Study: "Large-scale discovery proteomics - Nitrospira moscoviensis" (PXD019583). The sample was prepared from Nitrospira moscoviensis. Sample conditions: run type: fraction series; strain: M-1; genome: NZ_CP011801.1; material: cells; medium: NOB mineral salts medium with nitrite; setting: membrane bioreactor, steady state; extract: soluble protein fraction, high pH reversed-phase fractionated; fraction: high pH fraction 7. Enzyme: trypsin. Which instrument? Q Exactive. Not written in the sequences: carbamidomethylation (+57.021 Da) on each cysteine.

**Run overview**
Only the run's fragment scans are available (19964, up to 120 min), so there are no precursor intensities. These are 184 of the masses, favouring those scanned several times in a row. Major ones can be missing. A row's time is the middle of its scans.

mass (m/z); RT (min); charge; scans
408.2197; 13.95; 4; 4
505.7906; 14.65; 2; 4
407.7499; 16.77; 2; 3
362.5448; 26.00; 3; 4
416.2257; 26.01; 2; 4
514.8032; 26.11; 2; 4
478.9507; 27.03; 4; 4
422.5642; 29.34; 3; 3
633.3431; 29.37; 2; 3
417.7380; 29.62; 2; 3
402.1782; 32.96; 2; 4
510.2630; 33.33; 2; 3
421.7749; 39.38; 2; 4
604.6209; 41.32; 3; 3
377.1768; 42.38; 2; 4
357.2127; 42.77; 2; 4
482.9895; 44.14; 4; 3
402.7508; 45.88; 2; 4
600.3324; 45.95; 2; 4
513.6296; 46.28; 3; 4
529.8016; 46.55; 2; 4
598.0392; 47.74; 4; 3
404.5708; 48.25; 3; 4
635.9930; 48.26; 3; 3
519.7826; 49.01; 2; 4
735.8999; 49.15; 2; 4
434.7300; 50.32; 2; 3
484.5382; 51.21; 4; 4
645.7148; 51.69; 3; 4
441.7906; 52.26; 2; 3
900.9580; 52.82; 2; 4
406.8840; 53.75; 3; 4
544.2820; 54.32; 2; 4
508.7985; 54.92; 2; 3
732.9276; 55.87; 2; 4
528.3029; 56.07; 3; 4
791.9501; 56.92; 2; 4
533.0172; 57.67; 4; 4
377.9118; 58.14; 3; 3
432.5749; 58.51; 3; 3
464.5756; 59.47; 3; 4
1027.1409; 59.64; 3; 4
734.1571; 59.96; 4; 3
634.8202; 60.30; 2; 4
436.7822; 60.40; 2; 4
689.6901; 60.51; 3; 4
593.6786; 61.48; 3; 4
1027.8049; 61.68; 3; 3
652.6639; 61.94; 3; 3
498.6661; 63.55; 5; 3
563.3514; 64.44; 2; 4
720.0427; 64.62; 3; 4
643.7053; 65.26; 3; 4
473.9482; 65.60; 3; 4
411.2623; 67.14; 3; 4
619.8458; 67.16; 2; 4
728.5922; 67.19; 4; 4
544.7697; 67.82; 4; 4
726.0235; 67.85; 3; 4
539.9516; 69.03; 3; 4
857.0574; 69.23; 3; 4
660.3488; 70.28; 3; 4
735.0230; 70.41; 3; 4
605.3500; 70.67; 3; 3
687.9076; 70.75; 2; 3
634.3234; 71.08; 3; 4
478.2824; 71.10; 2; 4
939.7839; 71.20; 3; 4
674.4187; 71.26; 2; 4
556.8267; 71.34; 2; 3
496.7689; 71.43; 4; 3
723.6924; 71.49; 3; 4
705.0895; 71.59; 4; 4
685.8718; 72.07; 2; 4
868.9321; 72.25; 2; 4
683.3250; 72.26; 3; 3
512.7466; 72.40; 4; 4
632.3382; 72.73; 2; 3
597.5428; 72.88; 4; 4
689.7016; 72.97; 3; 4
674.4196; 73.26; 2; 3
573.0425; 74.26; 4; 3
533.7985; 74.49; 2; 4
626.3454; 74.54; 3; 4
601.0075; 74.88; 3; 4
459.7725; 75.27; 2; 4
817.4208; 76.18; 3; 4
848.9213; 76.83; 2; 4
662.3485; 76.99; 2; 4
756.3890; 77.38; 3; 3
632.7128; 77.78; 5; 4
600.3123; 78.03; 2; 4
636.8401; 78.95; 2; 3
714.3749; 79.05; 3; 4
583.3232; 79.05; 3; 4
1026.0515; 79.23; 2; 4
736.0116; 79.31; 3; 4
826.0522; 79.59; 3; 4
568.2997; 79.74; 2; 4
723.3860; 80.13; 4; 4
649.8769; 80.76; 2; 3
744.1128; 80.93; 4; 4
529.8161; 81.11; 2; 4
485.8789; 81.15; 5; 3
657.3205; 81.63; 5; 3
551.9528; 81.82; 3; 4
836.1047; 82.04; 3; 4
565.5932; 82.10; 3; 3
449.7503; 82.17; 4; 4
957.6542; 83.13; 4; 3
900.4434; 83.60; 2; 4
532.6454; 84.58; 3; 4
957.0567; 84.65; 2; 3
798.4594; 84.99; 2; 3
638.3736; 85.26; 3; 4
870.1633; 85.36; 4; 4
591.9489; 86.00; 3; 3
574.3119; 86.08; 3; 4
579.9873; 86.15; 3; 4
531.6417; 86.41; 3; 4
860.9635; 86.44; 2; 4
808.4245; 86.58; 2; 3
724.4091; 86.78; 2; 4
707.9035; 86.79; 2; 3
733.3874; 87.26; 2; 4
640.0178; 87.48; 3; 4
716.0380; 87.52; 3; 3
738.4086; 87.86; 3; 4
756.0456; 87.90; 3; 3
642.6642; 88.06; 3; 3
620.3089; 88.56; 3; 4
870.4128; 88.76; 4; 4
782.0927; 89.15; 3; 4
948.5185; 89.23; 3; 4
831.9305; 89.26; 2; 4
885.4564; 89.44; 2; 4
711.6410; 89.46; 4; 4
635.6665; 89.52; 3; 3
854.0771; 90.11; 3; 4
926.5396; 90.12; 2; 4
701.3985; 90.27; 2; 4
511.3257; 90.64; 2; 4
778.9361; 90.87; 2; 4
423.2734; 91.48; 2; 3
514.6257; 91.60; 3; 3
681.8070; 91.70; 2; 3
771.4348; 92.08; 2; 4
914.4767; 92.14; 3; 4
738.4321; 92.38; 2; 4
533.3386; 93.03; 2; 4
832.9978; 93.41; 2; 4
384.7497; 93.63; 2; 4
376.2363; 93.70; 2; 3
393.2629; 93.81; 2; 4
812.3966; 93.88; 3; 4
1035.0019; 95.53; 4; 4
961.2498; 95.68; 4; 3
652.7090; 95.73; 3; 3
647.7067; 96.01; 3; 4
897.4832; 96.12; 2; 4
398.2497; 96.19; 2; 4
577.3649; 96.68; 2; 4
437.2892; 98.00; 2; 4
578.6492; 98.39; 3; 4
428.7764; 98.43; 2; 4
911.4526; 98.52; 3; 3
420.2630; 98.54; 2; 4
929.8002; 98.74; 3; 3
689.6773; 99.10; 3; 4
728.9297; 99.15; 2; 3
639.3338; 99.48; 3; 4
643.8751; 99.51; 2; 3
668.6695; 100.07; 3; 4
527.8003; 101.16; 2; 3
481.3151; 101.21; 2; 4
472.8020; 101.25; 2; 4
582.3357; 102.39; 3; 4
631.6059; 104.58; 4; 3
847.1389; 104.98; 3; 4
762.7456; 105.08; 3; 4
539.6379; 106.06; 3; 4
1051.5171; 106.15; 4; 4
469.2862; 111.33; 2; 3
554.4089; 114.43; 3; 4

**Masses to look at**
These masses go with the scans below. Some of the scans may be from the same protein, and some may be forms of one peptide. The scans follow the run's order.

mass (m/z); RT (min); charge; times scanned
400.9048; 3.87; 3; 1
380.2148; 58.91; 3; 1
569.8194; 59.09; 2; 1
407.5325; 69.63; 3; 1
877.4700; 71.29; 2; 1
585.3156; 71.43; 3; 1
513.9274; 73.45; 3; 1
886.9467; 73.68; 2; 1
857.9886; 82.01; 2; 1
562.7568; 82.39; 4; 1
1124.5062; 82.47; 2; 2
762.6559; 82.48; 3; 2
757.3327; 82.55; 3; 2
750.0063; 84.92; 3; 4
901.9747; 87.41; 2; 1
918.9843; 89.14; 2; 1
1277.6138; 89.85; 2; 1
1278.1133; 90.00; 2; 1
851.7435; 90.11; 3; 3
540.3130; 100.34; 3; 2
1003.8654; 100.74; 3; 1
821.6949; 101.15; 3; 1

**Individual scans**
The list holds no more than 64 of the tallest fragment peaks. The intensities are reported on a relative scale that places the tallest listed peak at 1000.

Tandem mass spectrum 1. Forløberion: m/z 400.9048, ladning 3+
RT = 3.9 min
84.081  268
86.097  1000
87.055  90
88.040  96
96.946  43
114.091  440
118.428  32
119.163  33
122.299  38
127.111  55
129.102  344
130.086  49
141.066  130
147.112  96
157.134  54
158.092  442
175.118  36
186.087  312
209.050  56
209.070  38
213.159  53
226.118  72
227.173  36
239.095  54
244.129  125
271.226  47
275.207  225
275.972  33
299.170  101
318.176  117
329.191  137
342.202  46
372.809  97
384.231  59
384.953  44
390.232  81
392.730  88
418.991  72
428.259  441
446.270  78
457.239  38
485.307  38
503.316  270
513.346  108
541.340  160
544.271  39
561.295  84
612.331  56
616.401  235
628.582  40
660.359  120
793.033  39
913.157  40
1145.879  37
Peak annotations: K-17 immonium = 84.081, L/I immonium = 86.097, N immonium = 87.055, D immonium = 88.040, y1-18 = 129.102, y1-17 = 130.086, y1 = 147.112, y3 = 318.176, b3 = 329.191, b4 = 428.259, y4 = 446.270, internal VDKN = 457.239, a5 = 513.346, b5 = 541.340, y5-17 = 544.271, y5 = 561.295, y6 = 660.359
Rank 1: RATVIVDKNGK, confident
From: Peroxiredoxin (bcp2, A0A0K2GIB3)

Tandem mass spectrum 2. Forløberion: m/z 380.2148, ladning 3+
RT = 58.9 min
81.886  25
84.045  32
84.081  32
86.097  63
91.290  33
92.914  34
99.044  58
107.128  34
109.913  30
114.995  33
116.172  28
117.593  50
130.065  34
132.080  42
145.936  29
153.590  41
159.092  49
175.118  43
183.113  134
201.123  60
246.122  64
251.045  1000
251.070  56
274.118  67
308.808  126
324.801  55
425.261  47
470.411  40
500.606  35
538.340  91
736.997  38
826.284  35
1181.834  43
Peak annotations: E-18 immonium = 84.045, L/I immonium = 86.097, W immonium = 159.092, y1 = 175.118, a2 = 201.123, y3 = 425.261, y4 = 538.340
Rank 1: EVVSWLLHR, probable
From: Ribosomal RNA small subunit methyltransferase H (mraW, A0A0K2G7Z3)

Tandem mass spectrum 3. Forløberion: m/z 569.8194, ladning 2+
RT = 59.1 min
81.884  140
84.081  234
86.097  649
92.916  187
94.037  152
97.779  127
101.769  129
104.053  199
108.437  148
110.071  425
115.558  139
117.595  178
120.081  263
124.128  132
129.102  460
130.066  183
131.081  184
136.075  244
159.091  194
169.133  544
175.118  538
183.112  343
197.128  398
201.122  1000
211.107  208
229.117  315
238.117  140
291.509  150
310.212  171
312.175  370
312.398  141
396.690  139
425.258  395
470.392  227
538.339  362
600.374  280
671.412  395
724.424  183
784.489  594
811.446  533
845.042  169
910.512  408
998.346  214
The same neutral mass as scan 2, at another charge and at about the same time. The peaks in common include that scan's y1, y3 and y4.
Peak annotations: L/I immonium = 86.097, H immonium = 110.071, W immonium = 159.091, y1 = 175.118, a2 = 201.122, b2-18 = 211.107, b2 = 229.117, y2 = 312.175, y3 = 425.258, y4 = 538.339, y5 = 724.424, y6 = 811.446, y7 = 910.512
Rank 1: EVVSWLLHR, confident
From: Ribosomal RNA small subunit methyltransferase H (mraW, A0A0K2G7Z3)

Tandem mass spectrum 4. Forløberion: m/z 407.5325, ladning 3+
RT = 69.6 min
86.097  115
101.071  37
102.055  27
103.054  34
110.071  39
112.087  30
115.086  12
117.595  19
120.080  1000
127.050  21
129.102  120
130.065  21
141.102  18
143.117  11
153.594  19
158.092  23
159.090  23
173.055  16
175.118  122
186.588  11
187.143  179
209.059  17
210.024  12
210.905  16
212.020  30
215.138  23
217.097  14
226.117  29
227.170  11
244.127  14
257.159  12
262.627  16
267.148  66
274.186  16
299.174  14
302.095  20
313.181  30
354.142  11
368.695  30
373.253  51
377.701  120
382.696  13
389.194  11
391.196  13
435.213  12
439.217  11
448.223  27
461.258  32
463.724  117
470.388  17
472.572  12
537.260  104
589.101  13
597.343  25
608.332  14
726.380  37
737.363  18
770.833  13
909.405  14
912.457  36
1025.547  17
Peak annotations: E immonium = 102.055, R-17 immonium = 112.087, F immonium = 120.080, y1-17 = 158.092, internal GD = 173.055, y1 = 175.118, a2 = 267.148, internal GDE = 302.095, y4^2 = 313.181, y5-18^2 = 368.695, y5^2 = 377.701, y6^2 = 435.213, y3-17 = 461.258, y7^2 = 463.724, y8^2 = 537.260, y4-17 = 608.332, y5-17 = 737.363, y7-17 = 909.405
Rank 1: FFGDEFFRR, confident
From: Putative periplasmic serine endoprotease DegP-like (NITMOv2_3472, A0A0K2GG75)
Further peaks fit a co-eluting peptide: TLFDKIWESHVVR, charge 4, m/z 408.22; its peaks: b2 = 215.138, y2 = 274.186, y3 = 373.253, y5 = 597.343, y7 = 912.457, y8 = 1025.547

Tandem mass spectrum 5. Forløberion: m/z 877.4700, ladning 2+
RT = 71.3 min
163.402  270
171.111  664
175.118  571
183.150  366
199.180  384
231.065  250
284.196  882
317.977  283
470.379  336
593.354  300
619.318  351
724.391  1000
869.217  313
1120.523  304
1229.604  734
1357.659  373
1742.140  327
Peak annotations: b2 = 171.111, y1 = 175.118, b3 = 284.196, y5 = 593.354, y6 = 724.391, y11 = 1229.604, y12 = 1357.659
Rank 1: VALIQGSFVDMPLHAR, probable
From: Ribosomal RNA small subunit methyltransferase H (mraW, A0A0K2G7Z3)

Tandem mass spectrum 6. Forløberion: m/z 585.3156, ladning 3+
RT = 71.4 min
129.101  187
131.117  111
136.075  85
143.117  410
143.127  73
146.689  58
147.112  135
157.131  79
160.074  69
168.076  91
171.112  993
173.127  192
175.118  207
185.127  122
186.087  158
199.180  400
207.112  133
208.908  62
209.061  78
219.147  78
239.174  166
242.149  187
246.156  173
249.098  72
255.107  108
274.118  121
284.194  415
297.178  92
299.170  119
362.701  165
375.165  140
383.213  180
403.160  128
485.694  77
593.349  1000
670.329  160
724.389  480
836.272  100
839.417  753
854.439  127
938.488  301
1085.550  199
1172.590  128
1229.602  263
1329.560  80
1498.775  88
The same neutral mass as scan 5, at another charge and at about the same time. Recurring here: scan 5's b2, b3, y1, y5, y6 and y11.
Peak annotations: a2 = 143.117, internal AL-28 = 157.131, b2 = 171.112, y1 = 175.118, internal AL = 185.127, internal QG = 186.087, internal IQ = 242.149, y2 = 246.156, b3 = 284.194, y5^2 = 297.178, internal IQG = 299.170, y6^2 = 362.701, y3 = 383.213, y5 = 593.349, y12-18^2 = 670.329, y6 = 724.389, y7 = 839.417, y8 = 938.488, y9 = 1085.550, y10 = 1172.590, y11 = 1229.602
Rank 1: VALIQGSFVDMPLHAR, confident
From: Ribosomal RNA small subunit methyltransferase H (mraW, A0A0K2G7Z3)

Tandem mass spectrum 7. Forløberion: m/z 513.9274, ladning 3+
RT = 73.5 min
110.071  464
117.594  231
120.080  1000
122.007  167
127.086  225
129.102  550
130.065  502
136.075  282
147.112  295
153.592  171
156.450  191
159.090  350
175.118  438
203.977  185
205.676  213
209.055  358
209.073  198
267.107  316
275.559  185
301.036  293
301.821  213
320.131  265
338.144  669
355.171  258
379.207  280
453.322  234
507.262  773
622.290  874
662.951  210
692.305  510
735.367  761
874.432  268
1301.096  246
Peak annotations: H immonium = 110.071, F immonium = 120.080, W immonium = 159.090, y1 = 175.118, b2 = 267.107, b3-18 = 320.131, b3 = 338.144, internal APW = 355.171, y3 = 379.207, y4 = 507.262, y5 = 622.290, b6 = 692.305, y6 = 735.367
Rank 1: EHAPWALLDQGFR, confident
From: 3-isopropylmalate dehydratase small subunit (leuD, A0A0K2GJQ3)

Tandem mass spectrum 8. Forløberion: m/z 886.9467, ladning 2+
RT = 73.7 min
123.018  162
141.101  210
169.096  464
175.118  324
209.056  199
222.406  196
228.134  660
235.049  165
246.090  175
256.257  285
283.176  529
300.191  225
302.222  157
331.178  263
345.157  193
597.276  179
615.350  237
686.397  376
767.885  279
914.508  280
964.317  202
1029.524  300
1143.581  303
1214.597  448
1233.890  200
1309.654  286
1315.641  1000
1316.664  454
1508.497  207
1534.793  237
Peak annotations: y1 = 175.118, b3 = 228.134, internal GGM = 246.090, internal GGMV = 345.157, y6 = 615.350, y7 = 686.397, y9 = 914.508, y10 = 1029.524, y11 = 1143.581, y12 = 1214.597, y13 = 1315.641
Rank 1: LGGMVTANDEVAAALQGR, confident
From: Putative Carboxymethylenebutenolidase (NITMOv2_2241, A0A0K2GDG4)

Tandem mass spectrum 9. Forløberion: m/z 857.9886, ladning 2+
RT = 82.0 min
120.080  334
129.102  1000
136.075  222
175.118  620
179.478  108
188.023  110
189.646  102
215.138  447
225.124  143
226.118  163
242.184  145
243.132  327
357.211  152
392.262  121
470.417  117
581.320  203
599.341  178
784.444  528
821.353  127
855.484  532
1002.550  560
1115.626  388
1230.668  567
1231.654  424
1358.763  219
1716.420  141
Peak annotations: F immonium = 120.080, Y immonium = 136.075, y1 = 175.118, a2 = 215.138, b2-18 = 225.124, internal LK = 242.184, b2 = 243.132, internal LKD = 357.211, b5-18 = 581.320, b5 = 599.341, y6 = 784.444, y7 = 855.484, y8 = 1002.550, y9 = 1115.626, y10 = 1230.668, y11 = 1358.763
Rank 1: ELLKDLFAPVLYHR with an M+1 precursor, confident
From: Putative Carboxymethylenebutenolidase (NITMOv2_2241, A0A0K2GDG4)

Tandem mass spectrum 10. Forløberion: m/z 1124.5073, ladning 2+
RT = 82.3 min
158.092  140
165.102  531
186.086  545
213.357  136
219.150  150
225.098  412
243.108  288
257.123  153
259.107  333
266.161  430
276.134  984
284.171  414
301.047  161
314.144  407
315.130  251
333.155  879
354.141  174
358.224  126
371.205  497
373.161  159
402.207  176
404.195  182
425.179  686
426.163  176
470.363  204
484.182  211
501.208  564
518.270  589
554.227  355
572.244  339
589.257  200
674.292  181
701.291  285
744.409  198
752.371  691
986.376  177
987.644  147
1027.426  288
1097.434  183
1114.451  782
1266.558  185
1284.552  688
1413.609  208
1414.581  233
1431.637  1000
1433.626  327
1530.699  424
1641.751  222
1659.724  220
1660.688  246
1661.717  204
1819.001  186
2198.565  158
Peak annotations: internal QG-28 = 158.092, internal QG = 186.086, internal SH = 225.098, internal GAN = 243.108, internal QGA = 257.123, b2-17 = 259.107, y2-18 = 266.161, b2 = 276.134, y2 = 284.171, internal GANA = 314.144, internal NAE = 315.130, b3 = 333.155, y3 = 371.205, b4 = 404.195, b5-17 = 501.208, y4 = 518.270, b6-17 = 572.244, b7-17 = 701.291, y6 = 752.371, y8 = 1027.426, y9-17 = 1097.434, y9 = 1114.451, y11-18 = 1266.558, y11 = 1284.552, y12-18 = 1413.609, y12 = 1431.637, y13 = 1530.699, y14 = 1659.724
Rank 1: FQGANAEVFGISCDSFFSHK, confident
From: Peroxiredoxin (bcp2, A0A0K2GIB3)

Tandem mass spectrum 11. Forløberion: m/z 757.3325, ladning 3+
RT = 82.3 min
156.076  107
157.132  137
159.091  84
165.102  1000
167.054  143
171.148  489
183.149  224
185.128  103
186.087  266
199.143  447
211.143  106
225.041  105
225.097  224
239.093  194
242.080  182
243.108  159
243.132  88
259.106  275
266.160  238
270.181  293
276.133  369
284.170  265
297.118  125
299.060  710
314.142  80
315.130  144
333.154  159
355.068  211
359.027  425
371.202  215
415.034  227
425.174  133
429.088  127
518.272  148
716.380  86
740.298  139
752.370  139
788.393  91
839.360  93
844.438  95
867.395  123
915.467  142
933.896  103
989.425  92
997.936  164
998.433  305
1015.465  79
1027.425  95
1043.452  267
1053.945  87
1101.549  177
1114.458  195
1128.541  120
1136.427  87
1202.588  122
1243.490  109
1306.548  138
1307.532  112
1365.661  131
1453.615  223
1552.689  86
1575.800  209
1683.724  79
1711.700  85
Peak annotations: none made
Rank 1: none found

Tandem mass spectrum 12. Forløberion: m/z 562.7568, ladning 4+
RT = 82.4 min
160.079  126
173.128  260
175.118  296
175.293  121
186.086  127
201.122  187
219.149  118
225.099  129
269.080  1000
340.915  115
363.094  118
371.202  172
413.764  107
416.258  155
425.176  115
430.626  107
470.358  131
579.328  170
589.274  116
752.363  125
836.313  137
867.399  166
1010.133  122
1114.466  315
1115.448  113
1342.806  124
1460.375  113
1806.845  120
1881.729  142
The same neutral mass as scan 10, at another charge and at about the same time. Shared peaks include that scan's y3, y6 and y9.
Peak annotations: y3 = 371.202, b6 = 589.274, y6 = 752.363, y7 = 867.399, y9 = 1114.466
Rank 1: FQGANAEVFGISCDSFFSHK, probable
From: Peroxiredoxin (bcp2, A0A0K2GIB3)

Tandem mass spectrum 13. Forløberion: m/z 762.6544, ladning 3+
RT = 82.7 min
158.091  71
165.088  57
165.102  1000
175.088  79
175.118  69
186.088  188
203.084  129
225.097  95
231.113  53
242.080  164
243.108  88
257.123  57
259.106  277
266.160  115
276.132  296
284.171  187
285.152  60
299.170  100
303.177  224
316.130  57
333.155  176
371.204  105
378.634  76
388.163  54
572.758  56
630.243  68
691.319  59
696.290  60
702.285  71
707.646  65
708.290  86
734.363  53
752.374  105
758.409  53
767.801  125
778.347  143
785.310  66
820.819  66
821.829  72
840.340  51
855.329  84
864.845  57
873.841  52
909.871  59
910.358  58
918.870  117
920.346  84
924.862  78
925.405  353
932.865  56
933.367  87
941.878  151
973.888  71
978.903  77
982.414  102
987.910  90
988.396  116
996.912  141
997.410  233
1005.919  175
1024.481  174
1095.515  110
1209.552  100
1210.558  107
Peak annotations: internal GAN = 243.108, internal QGA = 257.123, b2-17 = 259.106, y2-18 = 266.160, b2 = 276.132, y2 = 284.171, b3-17 = 316.130, b3 = 333.155, y3 = 371.204, y6-18 = 734.363, y6 = 752.374, y14-18^2 = 840.340, b8 = 855.329, y16-17^2 = 933.367, y16^2 = 941.878, y18-18^2 = 996.912, y18-17^2 = 997.410, y18^2 = 1005.919, y10-18 = 1209.552, y10-18 13C = 1210.558
Rank 1: FQGANAEVFGISCDSFFSHK with a calcium ion in place of two protons (+37.947 Da); the site is not settled, possible
From: Peroxiredoxin (bcp2, A0A0K2GIB3), if the peptide is right

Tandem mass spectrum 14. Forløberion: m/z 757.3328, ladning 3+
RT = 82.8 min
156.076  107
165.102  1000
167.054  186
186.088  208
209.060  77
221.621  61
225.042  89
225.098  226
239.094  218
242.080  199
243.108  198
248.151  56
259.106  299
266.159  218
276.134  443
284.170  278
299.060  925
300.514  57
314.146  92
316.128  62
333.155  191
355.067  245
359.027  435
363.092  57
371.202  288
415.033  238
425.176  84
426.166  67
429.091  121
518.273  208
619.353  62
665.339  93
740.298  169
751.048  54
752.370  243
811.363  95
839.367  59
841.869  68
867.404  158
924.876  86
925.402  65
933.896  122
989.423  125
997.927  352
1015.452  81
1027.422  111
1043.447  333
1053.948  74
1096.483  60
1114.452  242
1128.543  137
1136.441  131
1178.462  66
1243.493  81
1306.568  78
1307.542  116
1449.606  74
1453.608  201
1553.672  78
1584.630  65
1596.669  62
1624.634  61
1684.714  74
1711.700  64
Relative to scan 10, the neutral mass is about 21.98 Da heavier. The peaks in common include that scan's b2, b3, y2, y3, y4, y6, y8 and y9.
Peak annotations: internal GAN = 243.108, b2-17 = 259.106, y2-18 = 266.159, b2 = 276.134, y2 = 284.170, internal GANA = 314.146, b3-17 = 316.128, b3 = 333.155, y3 = 371.202, y4 = 518.273, y5 = 665.339, b7 = 740.298, y6 = 752.370, a8 = 811.363, b8 = 839.367, y7 = 867.404, y16-17^2 = 925.402, y16^2 = 933.896, y18-17^2 = 989.423, y18^2 = 997.927, a10 = 1015.452, y8 = 1027.422, b10 = 1043.447, b19-17^2 = 1053.948, y9 = 1114.452
Rank 1: FQGANAEVFGISCDSFFSHK and a sodium ion in place of a proton (+21.982 Da), position not fixed by the fragments, probable
From: Peroxiredoxin (bcp2, A0A0K2GIB3)

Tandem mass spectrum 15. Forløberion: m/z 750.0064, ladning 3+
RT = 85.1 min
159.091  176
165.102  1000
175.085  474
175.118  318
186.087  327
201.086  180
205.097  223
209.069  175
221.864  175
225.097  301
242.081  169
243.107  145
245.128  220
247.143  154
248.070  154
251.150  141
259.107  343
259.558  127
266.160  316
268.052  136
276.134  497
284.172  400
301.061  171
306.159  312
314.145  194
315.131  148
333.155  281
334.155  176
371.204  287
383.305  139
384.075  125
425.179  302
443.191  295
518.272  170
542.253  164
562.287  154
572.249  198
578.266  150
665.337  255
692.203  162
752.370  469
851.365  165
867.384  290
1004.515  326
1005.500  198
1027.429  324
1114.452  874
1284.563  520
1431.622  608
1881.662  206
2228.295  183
Same neutral mass as scan 12, at another charge, but 3 min later. Recurring here: scan 12's y3, y6, y7 and y9.
Peak annotations: internal GAN = 243.107, b2-17 = 259.107, y2-18 = 266.160, b2 = 276.134, y2 = 284.172, internal GANA = 314.145, internal NAE = 315.131, b3 = 333.155, y3 = 371.204, y4 = 518.272, b6-17 = 572.249, y5 = 665.337, y6 = 752.370, y7 = 867.384, y8 = 1027.429, y9 = 1114.452, y11 = 1284.563, y12 = 1431.622
Rank 1: FQGANAEVFGISCDSFFSHK, confident
From: Peroxiredoxin (bcp2, A0A0K2GIB3)

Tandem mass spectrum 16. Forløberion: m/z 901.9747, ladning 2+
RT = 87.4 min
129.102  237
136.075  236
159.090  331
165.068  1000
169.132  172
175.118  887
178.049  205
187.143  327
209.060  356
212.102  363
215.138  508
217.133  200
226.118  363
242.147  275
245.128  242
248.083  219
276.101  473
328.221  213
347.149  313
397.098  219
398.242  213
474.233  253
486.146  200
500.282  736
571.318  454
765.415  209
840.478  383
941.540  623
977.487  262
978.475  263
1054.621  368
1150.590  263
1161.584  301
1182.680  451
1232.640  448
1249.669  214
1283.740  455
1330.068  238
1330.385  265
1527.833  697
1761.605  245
Peak annotations: y1 = 175.118, internal LT-28 = 187.143, b2-64 = 212.102, internal LT = 215.138, internal PF-28 = 217.133, internal QP = 226.118, internal QL = 242.147, internal PF = 245.128, b2 = 276.101, internal QPFT = 474.233, y4 = 500.282, y5 = 571.318, y9 = 941.540, y10 = 1054.621, y11 = 1182.680, b11 = 1232.640, y12 = 1283.740, y14 = 1527.833
Rank 1: M[Oxidation]QPFTQLTGLVAPLDR, confident
From: 3-isopropylmalate dehydratase small subunit (leuD, A0A0K2GJQ3)

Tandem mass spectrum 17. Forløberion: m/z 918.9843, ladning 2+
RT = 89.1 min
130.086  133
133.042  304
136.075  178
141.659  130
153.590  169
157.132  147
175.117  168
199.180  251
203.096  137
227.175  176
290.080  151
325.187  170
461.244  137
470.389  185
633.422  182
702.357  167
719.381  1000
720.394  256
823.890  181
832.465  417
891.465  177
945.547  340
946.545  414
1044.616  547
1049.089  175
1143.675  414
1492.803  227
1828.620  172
Peak annotations: C(cam) immonium = 133.042, Y immonium = 136.075, a2 = 157.132, y1 = 175.117, internal II-28 = 199.180, internal II = 227.175, internal CE = 290.080, internal IPN = 325.187, y6-17 = 702.357, y6 = 719.381, y7 = 832.465, y8 = 945.547, y9 = 1044.616, y10 = 1143.675, y13 = 1492.803
Rank 1: LACEGYVVIIPNLYGR, probable
From: Putative Carboxymethylenebutenolidase (NITMOv2_2241, A0A0K2GDG4)

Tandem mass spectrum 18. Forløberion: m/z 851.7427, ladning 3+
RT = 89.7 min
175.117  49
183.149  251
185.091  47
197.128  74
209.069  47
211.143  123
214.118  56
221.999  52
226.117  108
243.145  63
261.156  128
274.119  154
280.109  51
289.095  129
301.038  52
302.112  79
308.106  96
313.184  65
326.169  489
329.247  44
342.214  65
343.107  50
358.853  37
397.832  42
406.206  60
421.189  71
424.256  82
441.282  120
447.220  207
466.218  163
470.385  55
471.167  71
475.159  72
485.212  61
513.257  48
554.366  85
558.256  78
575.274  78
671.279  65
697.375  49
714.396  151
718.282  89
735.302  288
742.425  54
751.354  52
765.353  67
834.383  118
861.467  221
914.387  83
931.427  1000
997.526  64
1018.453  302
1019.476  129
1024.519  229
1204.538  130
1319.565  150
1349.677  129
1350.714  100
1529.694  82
Peak annotations: internal PL-28 = 183.149, internal SP = 185.091, internal PV = 197.128, internal PL = 211.143, internal NV = 214.118, b2-17 = 226.117, b2 = 243.145, y2 = 261.156, internal LC = 274.119, internal CF-28 = 280.109, internal CQ = 289.095, internal DW = 302.112, internal CF = 308.106, internal NVV = 313.184, internal PLD = 326.169, b3 = 342.214, internal LCF = 421.189, b4-17 = 424.256, b4 = 441.282, y4 = 447.220, y8^2 = 466.218, internal CFY = 471.167, internal CQGE = 475.159, b5 = 554.366, y5-17 = 558.256, y5 = 575.274, internal PVCQGE = 671.279, b6-17 = 697.375, b6 = 714.396, y6-17 = 718.282, y6 = 735.302, y13^2 = 765.353, y7 = 834.383, b7 = 861.467, y8-17 = 914.387, y8 = 931.427, y9 = 1018.453, b8 = 1024.519, y10 = 1204.538, y11 = 1319.565, b11 = 1349.677, y13 = 1529.694
Rank 1: KNVVLCFYPLDWSPVCQGENK, confident
From: Peroxiredoxin (bcp2, A0A0K2GIB3)

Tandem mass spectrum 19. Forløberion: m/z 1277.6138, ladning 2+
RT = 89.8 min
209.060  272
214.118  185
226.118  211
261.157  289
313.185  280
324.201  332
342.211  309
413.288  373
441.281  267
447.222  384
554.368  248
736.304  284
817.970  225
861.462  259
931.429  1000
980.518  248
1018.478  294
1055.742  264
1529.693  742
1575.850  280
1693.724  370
Peak annotations: internal NV = 214.118, b2-17 = 226.118, y2 = 261.157, internal NVV = 313.185, b3-18 = 324.201, b3 = 342.211, a4 = 413.288, b4 = 441.281, y4 = 447.222, b5 = 554.368, b7 = 861.462, y8 = 931.429, y9 = 1018.478, y13 = 1529.693
Rank 1: KNVVLCFYPLDWSPVCQGENK with an M+1 precursor, probable
From: Peroxiredoxin (bcp2, A0A0K2GIB3)

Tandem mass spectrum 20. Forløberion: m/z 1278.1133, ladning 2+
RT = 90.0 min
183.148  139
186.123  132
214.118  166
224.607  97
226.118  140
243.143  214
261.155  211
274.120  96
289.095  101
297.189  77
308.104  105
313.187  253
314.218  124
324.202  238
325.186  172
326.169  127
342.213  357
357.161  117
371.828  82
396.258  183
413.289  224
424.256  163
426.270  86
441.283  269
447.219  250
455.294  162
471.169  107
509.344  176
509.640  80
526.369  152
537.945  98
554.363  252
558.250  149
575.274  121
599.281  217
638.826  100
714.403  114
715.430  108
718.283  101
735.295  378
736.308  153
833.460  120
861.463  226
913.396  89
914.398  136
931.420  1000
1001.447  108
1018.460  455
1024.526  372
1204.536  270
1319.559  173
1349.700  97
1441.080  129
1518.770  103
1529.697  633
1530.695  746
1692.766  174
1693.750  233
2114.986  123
Peak annotations: internal NV-28 = 186.123, internal NV = 214.118, b2-17 = 226.118, b2 = 243.143, y2 = 261.155, internal LC = 274.120, internal CQ = 289.095, internal CF = 308.104, internal NVV = 313.187, a3 = 314.218, b3-18 = 324.202, b3-17 = 325.186, internal PLD = 326.169, b3 = 342.213, internal PVC = 357.161, a4 = 413.289, b4-17 = 424.256, internal NVVL = 426.270, b4 = 441.283, y4 = 447.219, internal CFY = 471.169, a5 = 526.369, b5 = 554.363, y5-17 = 558.250, y5 = 575.274, internal PLDWS = 599.281, b6 = 714.403, y6-17 = 718.283, b7 = 861.463, y8-17 = 914.398, y8 = 931.420, y9-17 = 1001.447, y9 = 1018.460, b8 = 1024.526, y10 = 1204.536, y11 = 1319.559, b11 = 1349.700, y13 = 1529.697, y13 13C = 1530.695, y14 = 1692.766
Rank 1: KNVVLCFYPLDWSPVCQGENK with an M+2 precursor, confident
From: Peroxiredoxin (bcp2, A0A0K2GIB3)

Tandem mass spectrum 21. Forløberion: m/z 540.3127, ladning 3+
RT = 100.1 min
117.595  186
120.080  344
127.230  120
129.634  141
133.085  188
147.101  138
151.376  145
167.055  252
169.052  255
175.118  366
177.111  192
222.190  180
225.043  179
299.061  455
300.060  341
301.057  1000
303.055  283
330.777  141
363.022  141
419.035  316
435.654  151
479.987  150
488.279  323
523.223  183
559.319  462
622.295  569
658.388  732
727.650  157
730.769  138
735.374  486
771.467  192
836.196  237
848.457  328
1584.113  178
Peak annotations: y1 = 175.118, y4 = 488.279, b6 = 523.223, y5 = 559.319, b7 = 622.295, y6 = 658.388, b8 = 735.374, y7 = 771.467, b9 = 848.457
Rank 1: AHGADAVLLIVAALER, confident
From: Indole-3-glycerol phosphate synthase (trpC, A0A0K2GCM6)

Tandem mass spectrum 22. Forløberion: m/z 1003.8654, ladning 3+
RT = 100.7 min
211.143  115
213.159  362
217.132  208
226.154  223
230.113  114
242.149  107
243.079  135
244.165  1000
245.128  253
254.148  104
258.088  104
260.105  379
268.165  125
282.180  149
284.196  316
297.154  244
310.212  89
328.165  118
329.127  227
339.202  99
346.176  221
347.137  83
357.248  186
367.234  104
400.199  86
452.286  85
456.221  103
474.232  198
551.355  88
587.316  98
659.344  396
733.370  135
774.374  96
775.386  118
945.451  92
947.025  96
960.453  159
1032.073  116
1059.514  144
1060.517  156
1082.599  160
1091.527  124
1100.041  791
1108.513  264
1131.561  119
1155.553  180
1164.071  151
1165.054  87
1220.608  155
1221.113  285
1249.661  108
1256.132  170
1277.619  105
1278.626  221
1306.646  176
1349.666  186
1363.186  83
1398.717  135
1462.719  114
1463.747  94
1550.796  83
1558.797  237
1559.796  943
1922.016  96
Peak annotations: b2 = 213.159, internal PLG = 268.165, b3 = 284.196, internal PVI = 310.212, internal LQP = 339.202, internal PDRS = 456.221, b6-18 = 551.355, y5 = 733.370, y7 = 945.451, y19-17^2 = 1091.527, y19^2 = 1100.041, y8 = 1108.513, y20-17^2 = 1155.553, y20^2 = 1164.071, y21^2 = 1220.608, y21^2 13C = 1221.113, y22^2 = 1256.132, y23^2 = 1306.646, y24^2 = 1363.186, y25^2 = 1398.717
Rank 1: VLALTALQPVIEVGNPLGDYPDRSWER with an M+1 precursor, probable
Further peaks fit a co-eluting peptide: AGMSVPIAFAVWDGANIER, charge 2, m/z 1002.50; its peaks: b3 = 260.105, b4 = 347.137, y6 = 659.344, y7 = 774.374, y8 = 960.453, y9 = 1059.514, y11 = 1277.619, y14 = 1558.797

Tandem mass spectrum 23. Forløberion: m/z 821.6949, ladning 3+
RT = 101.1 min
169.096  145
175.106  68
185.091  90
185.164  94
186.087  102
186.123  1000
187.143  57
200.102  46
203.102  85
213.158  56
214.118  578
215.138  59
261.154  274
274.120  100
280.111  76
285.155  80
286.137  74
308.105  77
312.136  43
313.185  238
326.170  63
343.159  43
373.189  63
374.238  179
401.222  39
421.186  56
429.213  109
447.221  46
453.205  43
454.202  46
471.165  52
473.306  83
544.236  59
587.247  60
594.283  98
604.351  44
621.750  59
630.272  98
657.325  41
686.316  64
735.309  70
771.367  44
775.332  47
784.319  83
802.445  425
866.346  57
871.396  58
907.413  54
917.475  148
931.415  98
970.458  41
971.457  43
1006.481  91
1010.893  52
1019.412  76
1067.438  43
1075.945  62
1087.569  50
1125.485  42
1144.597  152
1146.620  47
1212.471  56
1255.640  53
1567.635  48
Peak annotations: internal SP = 185.091, internal VL-28 = 185.164, internal QG = 186.087, a2 = 186.123, internal VL = 213.158, b2 = 214.118, y2 = 261.154, internal LC = 274.120, internal CF-28 = 280.111, internal CF = 308.105, b3 = 313.185, internal VLC = 373.189, internal LCF = 421.186, y4-18 = 429.213, y4 = 447.221, internal CFY = 471.165, y6 = 735.309, y13-18^2 = 775.332, y13^2 = 784.319, y8 = 931.415, y16-17^2 = 1010.893, y16^2 = 1019.412, y17-17^2 = 1067.438, y17^2 = 1075.945, y18^2 = 1125.485, y13 = 1567.635
Rank 1: NVVLCFYPLDWSPVCQGENK, carrying a calcium ion in place of two protons (+37.947 Da) at an undetermined site, possible
From: Peroxiredoxin (bcp2, A0A0K2GIB3), if the peptide is right

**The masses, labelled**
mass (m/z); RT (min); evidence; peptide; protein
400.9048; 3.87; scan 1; RATVIVDKNGK; bcp2
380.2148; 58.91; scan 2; EVVSWLLHR; mraW
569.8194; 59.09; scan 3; EVVSWLLHR; mraW
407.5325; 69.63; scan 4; FFGDEFFRR; Putative periplasmic serine endoprotease DegP-like (A0A0K2GG75)
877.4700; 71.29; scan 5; VALIQGSFVDMPLHAR; mraW
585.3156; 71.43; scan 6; VALIQGSFVDMPLHAR; mraW
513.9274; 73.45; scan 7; EHAPWALLDQGFR; leuD
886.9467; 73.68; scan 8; LGGMVTANDEVAAALQGR; Putative Carboxymethylenebutenolidase (A0A0K2GDG4)
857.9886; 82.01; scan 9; ELLKDLFAPVLYHR with an M+1 precursor; Putative Carboxymethylenebutenolidase (A0A0K2GDG4)
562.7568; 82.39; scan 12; FQGANAEVFGISCDSFFSHK; bcp2
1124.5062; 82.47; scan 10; FQGANAEVFGISCDSFFSHK; bcp2
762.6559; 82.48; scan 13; FQGANAEVFGISCDSFFSHK with a calcium ion in place of two protons (+37.947 Da) (unlocalised) (only a guess); bcp2, if the peptide is right
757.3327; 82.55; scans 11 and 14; FQGANAEVFGISCDSFFSHK and a sodium ion in place of a proton (+21.982 Da), position not fixed by the fragments; bcp2
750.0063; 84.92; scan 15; FQGANAEVFGISCDSFFSHK; bcp2
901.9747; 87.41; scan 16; M[Oxidation]QPFTQLTGLVAPLDR; leuD
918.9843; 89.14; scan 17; LACEGYVVIIPNLYGR; Putative Carboxymethylenebutenolidase (A0A0K2GDG4)
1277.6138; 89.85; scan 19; KNVVLCFYPLDWSPVCQGENK with an M+1 precursor; bcp2
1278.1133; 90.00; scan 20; KNVVLCFYPLDWSPVCQGENK with an M+2 precursor; bcp2
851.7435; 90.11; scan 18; KNVVLCFYPLDWSPVCQGENK; bcp2
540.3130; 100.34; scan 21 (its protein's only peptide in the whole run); AHGADAVLLIVAALER; trpC (rests on one peptide)
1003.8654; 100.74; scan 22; VLALTALQPVIEVGNPLGDYPDRSWER with an M+1 precursor; -
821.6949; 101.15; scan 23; NVVLCFYPLDWSPVCQGENK + a calcium ion in place of two protons (+37.947 Da) (site open) (only a guess); bcp2, if the peptide is right

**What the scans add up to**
- Scans 1, 10, 12, 14, 15, 18, 19 and 20: 3 peptides of Peroxiredoxin (bcp2, A0A0K2GIB3). These scans cover residues 36-56, 65-84 and 120-130 of its 156 residues. Scans 13 and 23 may belong here too.
- Scans 2, 3, 5 and 6: 2 peptides of Ribosomal RNA small subunit methyltransferase H (mraW, A0A0K2G7Z3). These scans cover residues 4-12 and 65-80 of its 296 residues.
- Scans 7 and 16: 2 peptides of 3-isopropylmalate dehydratase small subunit (leuD, A0A0K2GJQ3). These scans cover residues 1-16 and 84-96 of its 205 residues.
- Scans 8, 9 and 17: 3 peptides of Putative Carboxymethylenebutenolidase (NITMOv2_2241, A0A0K2GDG4). These scans cover residues 85-118 and 183-196 of its 266 residues.